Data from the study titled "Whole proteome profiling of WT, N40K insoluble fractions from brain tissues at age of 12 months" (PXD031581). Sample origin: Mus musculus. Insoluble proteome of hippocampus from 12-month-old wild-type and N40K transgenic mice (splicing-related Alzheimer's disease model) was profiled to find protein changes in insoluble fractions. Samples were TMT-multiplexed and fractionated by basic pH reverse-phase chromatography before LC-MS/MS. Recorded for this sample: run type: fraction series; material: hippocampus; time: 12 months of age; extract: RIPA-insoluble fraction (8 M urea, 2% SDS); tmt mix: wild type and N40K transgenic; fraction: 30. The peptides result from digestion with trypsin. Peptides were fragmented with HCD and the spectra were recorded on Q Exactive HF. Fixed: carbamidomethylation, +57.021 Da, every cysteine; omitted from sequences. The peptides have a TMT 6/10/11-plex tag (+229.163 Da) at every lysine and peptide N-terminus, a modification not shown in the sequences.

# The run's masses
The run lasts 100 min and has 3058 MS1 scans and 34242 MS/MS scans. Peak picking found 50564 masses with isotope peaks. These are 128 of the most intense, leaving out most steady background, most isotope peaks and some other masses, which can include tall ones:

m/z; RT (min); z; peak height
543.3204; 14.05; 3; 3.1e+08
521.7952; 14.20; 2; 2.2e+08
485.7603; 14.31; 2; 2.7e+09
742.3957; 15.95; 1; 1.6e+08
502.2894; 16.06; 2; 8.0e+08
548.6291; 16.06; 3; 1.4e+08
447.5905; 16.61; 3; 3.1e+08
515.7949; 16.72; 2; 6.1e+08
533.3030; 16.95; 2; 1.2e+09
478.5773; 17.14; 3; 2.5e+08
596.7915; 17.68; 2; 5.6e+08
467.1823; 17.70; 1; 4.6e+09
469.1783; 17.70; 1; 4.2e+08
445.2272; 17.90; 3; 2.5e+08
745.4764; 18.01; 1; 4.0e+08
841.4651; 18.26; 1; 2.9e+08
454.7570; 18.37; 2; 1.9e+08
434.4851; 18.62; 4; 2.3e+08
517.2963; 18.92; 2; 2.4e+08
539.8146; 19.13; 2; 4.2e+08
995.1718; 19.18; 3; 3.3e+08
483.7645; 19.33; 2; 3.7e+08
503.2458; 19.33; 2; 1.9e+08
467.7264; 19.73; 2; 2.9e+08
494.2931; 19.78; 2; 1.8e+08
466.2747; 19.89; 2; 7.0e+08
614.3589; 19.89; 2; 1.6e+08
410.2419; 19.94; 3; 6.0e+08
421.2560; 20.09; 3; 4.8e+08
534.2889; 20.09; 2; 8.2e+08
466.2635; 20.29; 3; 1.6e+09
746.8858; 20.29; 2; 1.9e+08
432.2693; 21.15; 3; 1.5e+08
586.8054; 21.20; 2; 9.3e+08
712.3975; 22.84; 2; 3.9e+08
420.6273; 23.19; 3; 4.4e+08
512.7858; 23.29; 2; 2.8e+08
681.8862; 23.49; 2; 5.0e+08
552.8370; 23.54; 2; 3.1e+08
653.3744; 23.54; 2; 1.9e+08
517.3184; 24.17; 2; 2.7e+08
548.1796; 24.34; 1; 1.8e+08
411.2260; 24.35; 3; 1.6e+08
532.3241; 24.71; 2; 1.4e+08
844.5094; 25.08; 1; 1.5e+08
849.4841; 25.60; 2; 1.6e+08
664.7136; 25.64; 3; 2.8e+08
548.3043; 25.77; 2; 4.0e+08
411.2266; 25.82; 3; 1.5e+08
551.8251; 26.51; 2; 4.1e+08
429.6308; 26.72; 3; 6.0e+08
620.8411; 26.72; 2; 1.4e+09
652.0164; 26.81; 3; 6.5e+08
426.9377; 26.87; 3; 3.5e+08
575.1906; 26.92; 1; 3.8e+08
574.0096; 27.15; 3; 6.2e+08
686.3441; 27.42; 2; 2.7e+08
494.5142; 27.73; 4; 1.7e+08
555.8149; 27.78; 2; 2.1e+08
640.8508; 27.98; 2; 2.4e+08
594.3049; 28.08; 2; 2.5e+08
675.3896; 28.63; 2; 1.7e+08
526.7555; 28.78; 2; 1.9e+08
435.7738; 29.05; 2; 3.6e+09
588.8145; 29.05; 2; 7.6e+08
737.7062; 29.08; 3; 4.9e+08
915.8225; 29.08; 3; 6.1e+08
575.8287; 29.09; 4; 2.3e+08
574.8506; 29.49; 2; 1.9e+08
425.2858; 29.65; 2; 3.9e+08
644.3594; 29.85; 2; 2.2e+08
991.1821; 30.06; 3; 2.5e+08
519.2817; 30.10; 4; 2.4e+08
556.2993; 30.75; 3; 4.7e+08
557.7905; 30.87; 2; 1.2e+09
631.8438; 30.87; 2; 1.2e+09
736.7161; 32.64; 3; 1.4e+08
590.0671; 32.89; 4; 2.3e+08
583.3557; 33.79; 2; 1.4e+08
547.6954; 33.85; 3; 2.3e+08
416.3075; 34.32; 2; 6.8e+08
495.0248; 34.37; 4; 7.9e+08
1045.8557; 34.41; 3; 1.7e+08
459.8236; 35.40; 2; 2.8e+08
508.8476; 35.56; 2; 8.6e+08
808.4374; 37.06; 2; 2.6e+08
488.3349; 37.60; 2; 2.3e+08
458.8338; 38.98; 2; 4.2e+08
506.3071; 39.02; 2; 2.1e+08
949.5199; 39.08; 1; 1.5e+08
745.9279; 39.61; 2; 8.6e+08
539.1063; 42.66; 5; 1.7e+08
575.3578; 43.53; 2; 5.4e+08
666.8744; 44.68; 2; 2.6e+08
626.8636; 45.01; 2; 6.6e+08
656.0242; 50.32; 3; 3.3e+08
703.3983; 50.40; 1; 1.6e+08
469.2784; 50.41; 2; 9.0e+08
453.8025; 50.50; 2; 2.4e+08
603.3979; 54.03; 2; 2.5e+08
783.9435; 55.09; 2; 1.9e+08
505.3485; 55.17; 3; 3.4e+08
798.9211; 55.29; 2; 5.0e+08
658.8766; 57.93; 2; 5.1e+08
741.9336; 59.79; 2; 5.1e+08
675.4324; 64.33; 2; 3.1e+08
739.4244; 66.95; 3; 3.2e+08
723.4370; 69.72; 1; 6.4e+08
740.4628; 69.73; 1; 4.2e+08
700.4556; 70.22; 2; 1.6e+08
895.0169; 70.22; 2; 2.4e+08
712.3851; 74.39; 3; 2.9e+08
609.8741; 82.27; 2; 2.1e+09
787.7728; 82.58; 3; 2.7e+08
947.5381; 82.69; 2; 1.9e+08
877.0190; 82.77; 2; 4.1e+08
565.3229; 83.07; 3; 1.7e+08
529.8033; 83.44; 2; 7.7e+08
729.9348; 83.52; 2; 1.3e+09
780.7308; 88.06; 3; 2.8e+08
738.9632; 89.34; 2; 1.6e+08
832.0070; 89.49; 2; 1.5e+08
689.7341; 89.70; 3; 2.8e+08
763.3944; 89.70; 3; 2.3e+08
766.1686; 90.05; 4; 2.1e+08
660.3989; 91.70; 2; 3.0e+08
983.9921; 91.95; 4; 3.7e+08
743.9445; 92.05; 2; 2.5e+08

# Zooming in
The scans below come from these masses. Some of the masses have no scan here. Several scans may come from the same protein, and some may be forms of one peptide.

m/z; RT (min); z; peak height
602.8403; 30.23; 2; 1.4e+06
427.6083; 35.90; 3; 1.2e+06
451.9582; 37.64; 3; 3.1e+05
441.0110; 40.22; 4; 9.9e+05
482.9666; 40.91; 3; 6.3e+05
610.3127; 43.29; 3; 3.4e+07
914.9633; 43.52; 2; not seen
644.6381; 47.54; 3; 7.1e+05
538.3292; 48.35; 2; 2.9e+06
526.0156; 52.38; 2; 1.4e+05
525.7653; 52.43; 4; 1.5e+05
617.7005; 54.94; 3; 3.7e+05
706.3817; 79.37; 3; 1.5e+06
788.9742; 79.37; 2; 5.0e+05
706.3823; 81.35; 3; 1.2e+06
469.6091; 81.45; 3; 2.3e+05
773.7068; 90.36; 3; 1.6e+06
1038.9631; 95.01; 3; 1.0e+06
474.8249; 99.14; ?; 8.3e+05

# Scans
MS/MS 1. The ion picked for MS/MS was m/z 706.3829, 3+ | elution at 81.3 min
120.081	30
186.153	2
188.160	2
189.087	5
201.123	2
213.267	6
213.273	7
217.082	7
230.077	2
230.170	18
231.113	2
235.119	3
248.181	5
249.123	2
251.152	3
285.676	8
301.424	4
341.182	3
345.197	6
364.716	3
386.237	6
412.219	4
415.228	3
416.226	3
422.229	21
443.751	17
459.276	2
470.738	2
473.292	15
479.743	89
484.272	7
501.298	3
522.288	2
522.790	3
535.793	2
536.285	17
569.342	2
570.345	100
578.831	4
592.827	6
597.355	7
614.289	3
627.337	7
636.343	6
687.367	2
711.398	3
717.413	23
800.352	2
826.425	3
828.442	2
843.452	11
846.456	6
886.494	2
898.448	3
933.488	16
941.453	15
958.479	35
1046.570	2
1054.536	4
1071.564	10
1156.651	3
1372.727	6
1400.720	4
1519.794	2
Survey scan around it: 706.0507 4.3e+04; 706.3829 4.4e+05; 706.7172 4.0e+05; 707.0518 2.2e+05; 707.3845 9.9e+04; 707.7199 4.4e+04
Fragment matches: 473.292 y2 +D[-18.0106]K | 570.345 y3 +P | 285.676 y3(2+) | 717.413 y4 +F | 846.456 y5 +E | 933.488 y6 +S | 1046.570 y7 +I | 345.197 b1 +D | 501.298 b2 +R | 251.152 b2(2+) | 364.716 b4(2+) +IN | 843.452 b5 +D | 422.229 b5(2+) | 958.479 b6 +D | 479.743 b6(2+) | 1071.564 b7 +L | 536.285 b7(2+) | 592.827 b8(2+) +I | 636.343 b9(2+) +S | 1400.720 b10 +E | 828.442 y5-H2O | 484.272 b2-NH3 | 597.355 b3-NH3 | 711.398 b4-NH3 | 826.425 b5-NH3 | 941.453 b6-NH3 | 470.738 b6-H2O(2+) | 1054.536 b7-NH3 | 627.337 b9-H2O(2+) | 1372.727 a10 | 189.087 int(SE-CO) | 201.123 int(IS) | 217.082 int(SE) | 230.077 int(ND) | 120.081 Imm-F | 230.170 tag ion
Top hit: DRINDDLISEFPD[-18.0106]K (confidence 90%)

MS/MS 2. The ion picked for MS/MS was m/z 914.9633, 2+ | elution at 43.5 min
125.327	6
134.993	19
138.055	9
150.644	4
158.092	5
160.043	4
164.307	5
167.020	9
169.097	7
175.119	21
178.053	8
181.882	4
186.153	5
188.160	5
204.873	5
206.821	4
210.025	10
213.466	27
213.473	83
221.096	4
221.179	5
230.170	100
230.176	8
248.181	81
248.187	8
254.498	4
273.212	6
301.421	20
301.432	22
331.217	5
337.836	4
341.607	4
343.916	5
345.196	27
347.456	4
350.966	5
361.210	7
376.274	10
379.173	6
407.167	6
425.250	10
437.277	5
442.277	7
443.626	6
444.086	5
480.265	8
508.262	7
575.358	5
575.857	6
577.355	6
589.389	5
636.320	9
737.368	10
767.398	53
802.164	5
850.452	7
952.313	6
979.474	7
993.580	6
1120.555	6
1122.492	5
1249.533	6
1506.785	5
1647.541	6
Fragment matches: 175.119 y1 +R | 442.277 y4 +PAV | 767.398 y7 +GHM | 979.474 y9 +PD | 345.196 b1 +D | 508.262 b2 +Y | 636.320 b3 +Q | 737.368 b4 +T | 850.452 b5 +L | 158.092 y1-NH3 | 425.250 y4-NH3 | 480.265 a2 | 407.167 int(PDGH) | 230.170 tag ion
Top hit: DYQTLPDGHMPAVR (confidence 99%)

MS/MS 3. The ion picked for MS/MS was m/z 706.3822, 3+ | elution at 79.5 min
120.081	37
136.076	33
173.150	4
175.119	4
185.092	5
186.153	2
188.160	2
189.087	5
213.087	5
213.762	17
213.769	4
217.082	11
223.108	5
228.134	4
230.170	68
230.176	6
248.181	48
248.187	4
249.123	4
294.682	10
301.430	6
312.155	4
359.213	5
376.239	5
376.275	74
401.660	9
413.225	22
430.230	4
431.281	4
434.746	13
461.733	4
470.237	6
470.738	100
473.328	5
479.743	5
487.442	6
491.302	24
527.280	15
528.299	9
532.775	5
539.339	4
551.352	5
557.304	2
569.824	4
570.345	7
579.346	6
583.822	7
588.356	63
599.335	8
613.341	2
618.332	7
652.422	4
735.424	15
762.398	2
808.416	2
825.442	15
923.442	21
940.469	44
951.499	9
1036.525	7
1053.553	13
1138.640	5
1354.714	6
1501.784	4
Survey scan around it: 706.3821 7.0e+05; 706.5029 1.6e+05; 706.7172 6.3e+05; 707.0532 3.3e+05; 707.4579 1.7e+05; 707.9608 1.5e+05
Fragment matches: 376.275 y1 +K | 491.302 y2 +D | 588.356 y3 +P | 294.682 y3(2+) | 735.424 y4 +F | 951.499 y6 +SE | 825.442 b5 | 413.225 b5(2+) | 940.469 b6 +D | 470.738 b6(2+) | 1053.553 b7 +L | 527.280 b7(2+) | 583.822 b8(2+) +I | 570.345 y3-H2O | 359.213 y4-H2O(2+) | 579.346 b3-NH3 | 808.416 b5-NH3 | 923.442 b6-NH3 | 461.733 b6-H2O(2+) | 1036.525 b7-NH3 | 618.332 b9-H2O(2+) | 185.092 int(PD-CO) | 189.087 int(SE-CO) | 213.087 int(PD) | 217.082 int(SE) | 228.134 int(IN) | 120.081 Imm-F | 230.170 tag ion
Top hit: D[-18.0106]RINDDLISEFPDK (confidence 75%) / DRIND[-18.0106]DLISEFPDK (confidence 10%)
The fragments leave the site open.

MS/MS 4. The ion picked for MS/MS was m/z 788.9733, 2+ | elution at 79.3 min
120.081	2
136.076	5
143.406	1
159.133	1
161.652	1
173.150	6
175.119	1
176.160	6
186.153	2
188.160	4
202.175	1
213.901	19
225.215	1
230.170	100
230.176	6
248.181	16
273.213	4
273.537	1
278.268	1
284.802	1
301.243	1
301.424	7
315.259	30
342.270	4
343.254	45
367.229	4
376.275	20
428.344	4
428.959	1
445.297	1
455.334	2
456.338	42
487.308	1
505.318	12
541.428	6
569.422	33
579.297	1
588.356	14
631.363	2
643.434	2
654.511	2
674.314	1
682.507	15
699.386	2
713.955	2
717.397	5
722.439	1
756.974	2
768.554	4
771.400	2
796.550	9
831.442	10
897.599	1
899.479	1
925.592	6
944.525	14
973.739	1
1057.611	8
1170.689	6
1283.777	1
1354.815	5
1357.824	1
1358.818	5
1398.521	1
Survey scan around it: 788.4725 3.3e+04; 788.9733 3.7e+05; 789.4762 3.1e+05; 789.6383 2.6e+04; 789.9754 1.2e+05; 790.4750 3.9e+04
Fragment matches: 376.275 y1 +K | 505.318 y2 +E | 343.254 b1 +I | 456.338 b2 +L | 569.422 b3 +L | 682.507 b4 +L | 796.550 b5 +N | 925.592 b6 +E | 487.308 y2-H2O | 588.356 y3-CH4SO | 717.397 y4-CH4SO | 831.442 y5-CH4SO | 944.525 y6-CH4SO | 1057.611 y7-CH4SO | 1170.689 y8-CH4SO | 315.259 a1 | 428.344 a2 | 541.428 a3 | 654.511 a4 | 768.554 a5 | 897.599 a6 | 756.974 p-CH4SO(2+) | 230.170 tag ion
Top hit: ILLLNEM[+15.9949]EK (confidence 99%)

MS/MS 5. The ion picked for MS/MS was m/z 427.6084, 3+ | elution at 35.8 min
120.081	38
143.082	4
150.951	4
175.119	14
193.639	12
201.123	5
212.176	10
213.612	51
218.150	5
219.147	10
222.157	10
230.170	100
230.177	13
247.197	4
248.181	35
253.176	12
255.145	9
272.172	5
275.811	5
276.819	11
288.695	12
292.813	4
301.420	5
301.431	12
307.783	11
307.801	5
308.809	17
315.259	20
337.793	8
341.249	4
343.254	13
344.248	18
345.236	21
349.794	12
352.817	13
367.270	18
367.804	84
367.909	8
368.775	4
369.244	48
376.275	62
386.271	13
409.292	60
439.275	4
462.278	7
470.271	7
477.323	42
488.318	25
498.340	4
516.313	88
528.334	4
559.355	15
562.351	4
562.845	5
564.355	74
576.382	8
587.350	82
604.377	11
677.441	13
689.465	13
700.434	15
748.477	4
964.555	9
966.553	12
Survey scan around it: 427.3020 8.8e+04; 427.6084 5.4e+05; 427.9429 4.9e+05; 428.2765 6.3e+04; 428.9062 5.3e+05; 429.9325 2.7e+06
Fragment matches: 376.275 y1 +K | 477.323 y2 +T | 564.355 y3 +S | 677.441 y4 +L | 748.477 y5 +A | 386.271 b1 +R | 193.639 b1(2+) | 604.377 b3 +FA | 439.275 y6-H2O(2+) | 516.313 b2-NH3 | 587.350 b3-NH3 | 700.434 b4-NH3 | 576.382 a3 | 120.081 Imm-F | 230.170 tag ion
Top hit: RFALSTK (confidence 99%)

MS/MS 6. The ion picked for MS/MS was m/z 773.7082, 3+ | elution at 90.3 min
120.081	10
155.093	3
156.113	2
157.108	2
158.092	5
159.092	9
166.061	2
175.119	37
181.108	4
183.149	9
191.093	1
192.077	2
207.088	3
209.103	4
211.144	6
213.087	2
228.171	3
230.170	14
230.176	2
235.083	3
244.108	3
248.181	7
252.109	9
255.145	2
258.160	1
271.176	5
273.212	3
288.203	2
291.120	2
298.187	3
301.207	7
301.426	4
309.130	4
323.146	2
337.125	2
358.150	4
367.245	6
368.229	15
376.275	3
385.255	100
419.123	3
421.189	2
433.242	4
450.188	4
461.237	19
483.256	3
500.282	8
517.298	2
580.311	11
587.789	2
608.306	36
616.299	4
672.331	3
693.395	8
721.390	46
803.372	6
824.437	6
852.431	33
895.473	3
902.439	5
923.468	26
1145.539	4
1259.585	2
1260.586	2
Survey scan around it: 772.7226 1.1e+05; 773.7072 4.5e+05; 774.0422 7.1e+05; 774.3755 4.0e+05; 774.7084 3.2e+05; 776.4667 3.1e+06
Fragment matches: 175.119 y1 +R | 288.203 y2 +L | 385.255 y3 +P | 500.282 y4 +D | 672.331 y6 +GD | 803.372 y7 +M | 902.439 y8 +V | 1145.539 y10 +GW | 1259.585 y11 +N | 301.207 b1 +A | 461.237 b2 +C | 608.306 b3 +F | 721.390 b4 +L | 852.431 b5 +M | 923.468 b6 +A | 587.789 b8(2+) +HN | 616.299 b9(2+) +G | 157.108 y1-H2O | 158.092 y1-NH3 | 271.176 y2-NH3 | 367.245 y3-H2O | 368.229 y3-NH3 | 483.256 y4-NH3 | 273.212 a1 | 433.242 a2 | 580.311 a3 | 693.395 a4 | 824.437 a5 | 895.473 a6 | 181.108 int(AH-CO) | 183.149 int(PL-CO) | 209.103 int(AH) | 211.144 int(PL) | 213.087 int(DP) | 244.108 int(GW) | 252.109 int(HN) | 309.130 int(HNG) | 323.146 int(AHN) | 358.150 int(NGW) | 419.123 int(MGDD) | 421.189 int(CFL) | 120.081 Imm-F | 159.092 Imm-W | 230.170 tag ion | 1260.586 y11 isotope
Top hit: ACFLMAHNGWVMGDDPLR (confidence 99%)

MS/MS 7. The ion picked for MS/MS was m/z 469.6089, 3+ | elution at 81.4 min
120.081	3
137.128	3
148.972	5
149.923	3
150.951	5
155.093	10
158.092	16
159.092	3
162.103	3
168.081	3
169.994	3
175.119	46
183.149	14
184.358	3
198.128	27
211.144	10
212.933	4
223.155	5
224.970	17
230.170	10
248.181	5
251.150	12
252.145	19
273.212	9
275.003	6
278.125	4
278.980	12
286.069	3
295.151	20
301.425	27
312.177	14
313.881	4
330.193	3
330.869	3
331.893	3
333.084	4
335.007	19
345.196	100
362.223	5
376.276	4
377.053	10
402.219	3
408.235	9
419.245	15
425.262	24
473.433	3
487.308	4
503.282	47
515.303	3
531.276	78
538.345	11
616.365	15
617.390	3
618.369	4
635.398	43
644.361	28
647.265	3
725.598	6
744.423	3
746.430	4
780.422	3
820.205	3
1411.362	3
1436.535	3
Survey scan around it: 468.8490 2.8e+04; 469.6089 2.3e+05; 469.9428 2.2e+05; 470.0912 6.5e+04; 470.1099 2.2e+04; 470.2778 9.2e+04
Fragment matches: 175.119 y1 +R | 312.177 y2 +H | 425.262 y3 +L | 538.345 y4 +L | 635.398 y5 +P | 345.196 b1 +D | 531.276 b2 +W | 644.361 b3 +L | 158.092 y1-NH3 | 295.151 y2-NH3 | 408.235 y3-NH3 | 618.369 y5-NH3 | 746.430 y6-NH3 | 503.282 a2 | 616.365 a3 | 183.149 int(PL-CO) | 211.144 int(PL) | 223.155 int(LH-CO) | 251.150 int(LH) | 159.092 Imm-W | 230.170 tag ion
Top hit: DWLQPLLHR (confidence 99%)

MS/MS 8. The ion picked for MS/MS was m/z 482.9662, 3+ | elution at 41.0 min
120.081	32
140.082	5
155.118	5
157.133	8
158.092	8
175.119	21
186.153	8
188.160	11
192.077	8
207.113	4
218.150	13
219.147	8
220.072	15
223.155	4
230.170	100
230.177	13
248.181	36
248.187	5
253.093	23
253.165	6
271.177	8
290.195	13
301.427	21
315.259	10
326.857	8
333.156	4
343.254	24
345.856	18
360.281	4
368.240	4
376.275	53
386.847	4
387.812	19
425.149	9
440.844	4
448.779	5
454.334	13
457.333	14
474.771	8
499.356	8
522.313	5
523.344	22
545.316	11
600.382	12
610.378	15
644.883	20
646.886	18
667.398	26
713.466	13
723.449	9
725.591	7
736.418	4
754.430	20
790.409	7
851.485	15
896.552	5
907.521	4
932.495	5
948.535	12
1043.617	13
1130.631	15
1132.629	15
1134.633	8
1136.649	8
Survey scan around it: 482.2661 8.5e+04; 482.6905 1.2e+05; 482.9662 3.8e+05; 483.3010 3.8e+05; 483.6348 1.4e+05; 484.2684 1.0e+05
Fragment matches: 376.275 y1 +K | 523.344 y2 +F | 610.378 y3 +S | 667.398 y4 +G | 754.430 y5 +S | 851.485 y6 +P | 948.535 y7 +P | 474.771 y7(2+) | 343.254 b1 +L | 499.356 b2 +R | 736.418 y5-H2O | 290.195 b3-NH3(2+) | 907.521 b7-NH3 | 315.259 a1 | 120.081 Imm-F | 230.170 tag ion
Top hit: LRPPSGSFK (confidence 99%)

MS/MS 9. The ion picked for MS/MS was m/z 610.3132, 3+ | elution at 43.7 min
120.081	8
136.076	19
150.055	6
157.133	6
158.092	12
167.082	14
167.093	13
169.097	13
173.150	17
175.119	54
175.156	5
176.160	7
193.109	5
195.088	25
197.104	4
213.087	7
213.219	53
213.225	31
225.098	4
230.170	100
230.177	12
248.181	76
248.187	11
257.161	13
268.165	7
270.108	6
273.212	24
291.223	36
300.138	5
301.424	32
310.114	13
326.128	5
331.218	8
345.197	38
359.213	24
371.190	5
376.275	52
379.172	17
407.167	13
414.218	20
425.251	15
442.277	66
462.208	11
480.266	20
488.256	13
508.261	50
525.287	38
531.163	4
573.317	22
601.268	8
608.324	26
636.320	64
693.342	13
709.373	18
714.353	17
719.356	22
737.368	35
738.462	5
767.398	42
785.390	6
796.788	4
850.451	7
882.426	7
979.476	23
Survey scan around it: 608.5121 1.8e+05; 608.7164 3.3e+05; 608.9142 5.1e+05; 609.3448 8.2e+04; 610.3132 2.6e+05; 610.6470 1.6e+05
The same neutral mass as scan 2, at another charge and at about the same time. The peaks in common include that scan's b2, b3, b4, b5, y1, y4, y7 and y9.
Fragment matches: 175.119 y1 +R | 442.277 y4 +PAV | 573.317 y5 +M | 767.398 y7 +GH | 882.426 y8 +D | 979.476 y9 +P | 345.197 b1 +D | 508.261 b2 +Y | 636.320 b3 +Q | 737.368 b4 +T | 850.451 b5 +L | 158.092 y1-NH3 | 257.161 y2-NH3 | 425.251 y4-NH3 | 719.356 b4-H2O | 480.266 a2 | 608.324 a3 | 709.373 a4 | 167.093 int(GH-CO) | 169.097 int(PA) | 195.088 int(GH) | 213.087 int(PD) | 268.165 int(PAV) | 270.108 int(PDG) | 300.138 int(MPA) | 310.114 int(DGH) | 326.128 int(GHM) | 407.167 int(PDGH) | 136.076 Imm-Y | 230.170 tag ion
Top hit: DYQTLPDGHMPAVR (confidence 99%)

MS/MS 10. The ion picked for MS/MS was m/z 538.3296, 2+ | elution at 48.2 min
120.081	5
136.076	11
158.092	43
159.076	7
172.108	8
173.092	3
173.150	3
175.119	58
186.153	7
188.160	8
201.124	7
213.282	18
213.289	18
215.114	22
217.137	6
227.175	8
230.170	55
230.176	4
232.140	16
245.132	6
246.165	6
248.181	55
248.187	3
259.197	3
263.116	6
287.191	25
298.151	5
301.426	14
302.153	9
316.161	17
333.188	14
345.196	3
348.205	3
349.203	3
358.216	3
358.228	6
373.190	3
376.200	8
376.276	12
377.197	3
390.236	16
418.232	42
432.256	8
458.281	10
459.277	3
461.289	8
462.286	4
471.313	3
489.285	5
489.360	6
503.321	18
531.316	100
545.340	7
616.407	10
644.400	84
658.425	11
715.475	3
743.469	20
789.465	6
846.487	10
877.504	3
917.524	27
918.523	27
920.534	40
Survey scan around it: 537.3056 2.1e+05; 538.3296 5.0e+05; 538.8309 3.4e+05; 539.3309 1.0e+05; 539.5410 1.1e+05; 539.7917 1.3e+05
Fragment matches: 175.119 y1 +R | 232.140 y2 +G | 333.188 y3 +T | 432.256 y4 +V | 545.340 y5 +L | 658.425 y6 +L | 789.465 y7 +M | 287.191 b1 +G | 418.232 b2 +M | 531.316 b3 +L | 644.400 b4 +L | 743.469 b5 +V | 158.092 y1-NH3 | 215.114 y2-NH3 | 316.161 y3-NH3 | 259.197 a1 | 390.236 a2 | 503.321 a3 | 616.407 a4 | 715.475 a5 | 159.076 int(TG) | 201.124 int(VT) | 217.137 int(ML-CO) | 227.175 int(LL) | 245.132 int(ML) | 358.216 int(MLL) | 230.170 tag ion
Top hit: GMLLVTGR (confidence 99%)

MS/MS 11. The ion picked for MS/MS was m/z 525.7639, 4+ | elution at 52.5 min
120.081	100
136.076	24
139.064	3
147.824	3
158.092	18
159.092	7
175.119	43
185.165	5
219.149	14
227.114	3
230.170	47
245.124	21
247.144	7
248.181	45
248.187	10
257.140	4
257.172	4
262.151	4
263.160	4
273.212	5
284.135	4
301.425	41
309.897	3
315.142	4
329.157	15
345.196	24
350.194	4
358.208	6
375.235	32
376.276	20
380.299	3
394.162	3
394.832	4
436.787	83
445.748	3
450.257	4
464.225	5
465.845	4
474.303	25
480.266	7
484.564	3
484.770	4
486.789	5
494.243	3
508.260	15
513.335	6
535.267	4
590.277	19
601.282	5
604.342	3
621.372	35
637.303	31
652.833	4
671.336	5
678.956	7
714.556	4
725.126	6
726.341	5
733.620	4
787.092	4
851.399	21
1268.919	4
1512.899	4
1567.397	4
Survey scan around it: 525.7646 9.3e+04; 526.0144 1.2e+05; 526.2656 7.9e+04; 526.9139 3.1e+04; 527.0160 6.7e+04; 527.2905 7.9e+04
Fragment matches: 175.119 y1 +R | 262.151 y2 +S | 375.235 y3 +I | 474.303 y4 +V | 621.372 y5 +F | 345.196 b1 +D | 508.260 b2 +Y | 637.303 b3 +E | 851.399 b5 +VD | 590.277 b8(2+) +GRD | 158.092 y1-NH3 | 245.124 y2-NH3 | 358.208 y3-NH3 | 604.342 y5-NH3 | 480.266 a2 | 219.149 int(FV-CO) | 247.144 int(FV) | 329.157 int(DGR) | 120.081 Imm-F | 136.076 Imm-Y | 230.170 tag ion
Top hit: DYEVDGRDYHFVISR (confidence 99%)

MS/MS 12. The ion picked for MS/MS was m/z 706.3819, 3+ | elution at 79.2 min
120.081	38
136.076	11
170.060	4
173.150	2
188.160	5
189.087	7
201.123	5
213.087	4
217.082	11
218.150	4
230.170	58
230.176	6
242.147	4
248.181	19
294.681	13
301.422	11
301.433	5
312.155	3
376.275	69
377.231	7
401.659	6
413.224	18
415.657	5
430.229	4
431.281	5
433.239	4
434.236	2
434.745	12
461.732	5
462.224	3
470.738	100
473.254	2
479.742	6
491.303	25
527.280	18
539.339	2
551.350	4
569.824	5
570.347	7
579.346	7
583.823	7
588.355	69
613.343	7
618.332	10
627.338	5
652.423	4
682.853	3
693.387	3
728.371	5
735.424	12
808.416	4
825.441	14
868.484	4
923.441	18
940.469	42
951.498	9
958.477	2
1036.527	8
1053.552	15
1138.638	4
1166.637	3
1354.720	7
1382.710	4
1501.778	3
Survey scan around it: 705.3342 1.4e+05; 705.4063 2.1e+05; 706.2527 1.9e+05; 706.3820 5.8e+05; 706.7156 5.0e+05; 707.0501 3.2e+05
Fragment matches: no assignments
Top hit: no peptide assigned

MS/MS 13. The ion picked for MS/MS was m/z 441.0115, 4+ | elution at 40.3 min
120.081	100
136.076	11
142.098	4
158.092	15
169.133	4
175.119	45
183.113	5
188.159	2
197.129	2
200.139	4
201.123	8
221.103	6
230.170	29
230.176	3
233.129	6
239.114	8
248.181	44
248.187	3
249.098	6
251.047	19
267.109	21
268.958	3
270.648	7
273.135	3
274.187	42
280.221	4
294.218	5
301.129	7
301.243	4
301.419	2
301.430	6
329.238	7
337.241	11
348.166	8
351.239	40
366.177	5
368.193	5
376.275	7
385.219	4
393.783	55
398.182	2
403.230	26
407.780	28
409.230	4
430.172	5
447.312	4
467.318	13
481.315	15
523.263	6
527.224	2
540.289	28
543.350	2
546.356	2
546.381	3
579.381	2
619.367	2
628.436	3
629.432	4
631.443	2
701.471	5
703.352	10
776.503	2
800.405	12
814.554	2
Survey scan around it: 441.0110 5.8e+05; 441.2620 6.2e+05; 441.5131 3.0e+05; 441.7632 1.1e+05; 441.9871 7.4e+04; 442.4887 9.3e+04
Fragment matches: 175.119 y1 +R | 274.187 y2 +V | 403.230 y3 +E | 540.289 y4 +H | 270.648 y4(2+) | 703.352 y5 +Y | 800.405 y6 +P | 294.218 b1(2+) +K | 701.471 b2 +N | 351.239 b2(2+) | 814.554 b3 +I | 407.780 b3(2+) | 481.315 b4(2+) +F | 158.092 y1-NH3 | 385.219 y3-H2O | 523.263 y4-NH3 | 239.114 int(HE-CO) | 249.098 int(HE-H2O) | 267.109 int(HE) | 273.135 int(YH-CO) | 301.129 int(YH) | 348.166 int(HEV-H2O) | 366.177 int(HEV) | 398.182 int(PYH) | 430.172 int(YHE) | 527.224 int(PYHE) | 120.081 Imm-F | 136.076 Imm-Y | 230.170 tag ion
Top hit: KNIFPYHEVR (confidence 99%)

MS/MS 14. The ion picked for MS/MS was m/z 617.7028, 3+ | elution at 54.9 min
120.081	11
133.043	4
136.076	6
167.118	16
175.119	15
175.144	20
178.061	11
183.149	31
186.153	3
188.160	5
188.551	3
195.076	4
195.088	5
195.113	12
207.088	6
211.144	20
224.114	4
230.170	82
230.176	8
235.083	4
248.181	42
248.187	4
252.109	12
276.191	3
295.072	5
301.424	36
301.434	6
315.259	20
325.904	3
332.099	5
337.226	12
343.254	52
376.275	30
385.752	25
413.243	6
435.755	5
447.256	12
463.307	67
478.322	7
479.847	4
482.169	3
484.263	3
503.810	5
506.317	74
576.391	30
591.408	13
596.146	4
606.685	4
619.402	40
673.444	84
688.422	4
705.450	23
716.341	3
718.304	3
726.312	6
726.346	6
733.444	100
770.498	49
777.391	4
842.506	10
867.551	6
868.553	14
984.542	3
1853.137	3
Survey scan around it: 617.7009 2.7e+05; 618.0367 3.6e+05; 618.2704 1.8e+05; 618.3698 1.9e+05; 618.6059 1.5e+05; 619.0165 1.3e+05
Fragment matches: 376.275 y1 +K | 463.307 y2 +S | 576.391 y3 +L | 673.444 y4 +P | 337.226 y4(2+) | 770.498 y5 +P | 385.752 y5(2+) | 867.551 y6 +P | 343.254 b1 +L | 506.317 b2 +Y | 619.402 b3 +I | 733.444 b4 +N | 435.755 b5(2+) +H | 984.542 b6 +N | 484.263 b6-NH3(2+) | 315.259 a1 | 478.322 a2 | 591.408 a3 | 705.450 a4 | 167.118 int(PP-CO) | 183.149 int(PL-CO) | 195.113 int(PP) | 211.144 int(PL) | 224.114 int(NH-CO) | 252.109 int(NH) | 136.076 Imm-Y | 230.170 tag ion
Top hit: LYINHNPPPLSK (confidence 99%)

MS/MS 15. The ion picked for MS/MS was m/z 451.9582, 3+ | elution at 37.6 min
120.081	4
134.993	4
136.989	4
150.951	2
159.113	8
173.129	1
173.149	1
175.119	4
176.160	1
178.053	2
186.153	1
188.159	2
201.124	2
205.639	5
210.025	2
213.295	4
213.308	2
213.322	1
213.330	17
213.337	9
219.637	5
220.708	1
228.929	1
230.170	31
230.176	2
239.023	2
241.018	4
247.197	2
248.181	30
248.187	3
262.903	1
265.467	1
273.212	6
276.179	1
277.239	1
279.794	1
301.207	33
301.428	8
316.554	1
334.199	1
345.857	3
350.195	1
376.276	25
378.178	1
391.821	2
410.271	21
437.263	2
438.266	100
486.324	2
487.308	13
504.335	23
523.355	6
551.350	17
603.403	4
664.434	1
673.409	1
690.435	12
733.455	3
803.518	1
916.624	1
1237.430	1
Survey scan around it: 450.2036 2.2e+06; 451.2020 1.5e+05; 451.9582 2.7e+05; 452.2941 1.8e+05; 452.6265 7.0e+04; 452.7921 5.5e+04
Fragment matches: 376.276 y1 +K | 504.335 y2 +Q | 603.403 y3 +V | 690.435 y4 +S | 803.518 y5 +L | 301.207 b1 +A | 438.266 b2 +H | 219.637 b2(2+) | 551.350 b3 +I | 276.179 b3(2+) | 664.434 b4 +L | 486.324 y2-H2O | 487.308 y2-NH3 | 673.409 y4-NH3 | 733.455 b5-H2O | 273.212 a1 | 410.271 a2 | 523.355 a3 | 173.129 int(LS-CO) | 201.124 int(LS) | 230.170 tag ion
Top hit: AHILSVQK (confidence 99%)

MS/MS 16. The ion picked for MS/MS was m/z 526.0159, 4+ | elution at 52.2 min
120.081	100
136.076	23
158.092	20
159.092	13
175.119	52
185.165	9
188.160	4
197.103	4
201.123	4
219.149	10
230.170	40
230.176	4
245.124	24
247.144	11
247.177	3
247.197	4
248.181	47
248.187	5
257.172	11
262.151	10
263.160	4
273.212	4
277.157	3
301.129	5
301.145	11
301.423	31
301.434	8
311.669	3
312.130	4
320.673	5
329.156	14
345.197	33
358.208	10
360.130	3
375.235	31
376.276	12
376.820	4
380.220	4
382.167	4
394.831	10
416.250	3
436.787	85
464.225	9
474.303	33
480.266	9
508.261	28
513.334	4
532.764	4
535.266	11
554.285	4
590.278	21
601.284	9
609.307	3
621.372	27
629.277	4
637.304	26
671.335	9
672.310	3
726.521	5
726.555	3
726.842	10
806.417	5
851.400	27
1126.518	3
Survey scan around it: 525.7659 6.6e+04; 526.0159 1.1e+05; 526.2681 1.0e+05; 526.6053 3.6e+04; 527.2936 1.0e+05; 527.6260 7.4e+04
Fragment matches: 175.119 y1 +R | 262.151 y2 +S | 375.235 y3 +I | 474.303 y4 +V | 621.372 y5 +F | 345.197 b1 +D | 508.261 b2 +Y | 637.304 b3 +E | 851.400 b5 +VD | 532.764 b7(2+) +GR | 590.278 b8(2+) +D | 158.092 y1-NH3 | 245.124 y2-NH3 | 358.208 y3-NH3 | 480.266 a2 | 609.307 a3 | 201.123 int(IS) | 219.149 int(FV-CO) | 247.144 int(FV) | 301.129 int(YH) | 329.156 int(DGR) | 120.081 Imm-F | 136.076 Imm-Y | 230.170 tag ion
Top hit: DYEVDGRDYHFVISR picked at isotope +1 (confidence 99%)

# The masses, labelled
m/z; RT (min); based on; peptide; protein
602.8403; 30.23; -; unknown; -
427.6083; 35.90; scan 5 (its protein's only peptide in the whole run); RFALSTK; Map4k2 (rests on one peptide)
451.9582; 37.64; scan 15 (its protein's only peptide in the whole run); AHILSVQK; Inpp5b (rests on one peptide)
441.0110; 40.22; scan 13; KNIFPYHEVR; Agl
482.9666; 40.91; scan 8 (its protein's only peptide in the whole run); LRPPSGSFK; Ccser2 (or a close relative) (rests on one peptide)
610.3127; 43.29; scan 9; DYQTLPDGHMPAVR; Ablim1
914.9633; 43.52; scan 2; DYQTLPDGHMPAVR; Ablim1
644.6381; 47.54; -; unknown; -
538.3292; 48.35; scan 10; GMLLVTGR; Agl
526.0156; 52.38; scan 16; DYEVDGRDYHFVISR picked at isotope +1; Dlg2
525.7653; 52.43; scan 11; DYEVDGRDYHFVISR; Dlg2
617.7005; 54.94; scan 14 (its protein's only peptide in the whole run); LYINHNPPPLSK; Thoc2 (rests on one peptide)
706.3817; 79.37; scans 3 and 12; D[-18.0106]RINDDLISEFPDK (site uncertain); Dlg2
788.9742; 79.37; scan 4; ILLLNEM[+15.9949]EK; Agl
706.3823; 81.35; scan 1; DRINDDLISEFPD[-18.0106]K; Dlg2
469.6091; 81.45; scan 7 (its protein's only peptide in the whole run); DWLQPLLHR; Galnt14 (rests on one peptide)
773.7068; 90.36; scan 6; ACFLMAHNGWVMGDDPLR; Agl
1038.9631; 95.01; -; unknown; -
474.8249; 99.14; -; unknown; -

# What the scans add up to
- Scans 1, 3, 11 and 16: 2 peptides of Disks large homolog 2 (Dlg2, Q91XM9). These scans cover residues 673-686 and 700-714 of its 852 residues.
- Scans 4, 6, 10 and 13: 4 peptides of Glycogen debranching enzyme (Agl, F8VPN4). These scans cover residues 9-17, 452-469, 1109-1116 and 1303-1312 of its 1532 residues.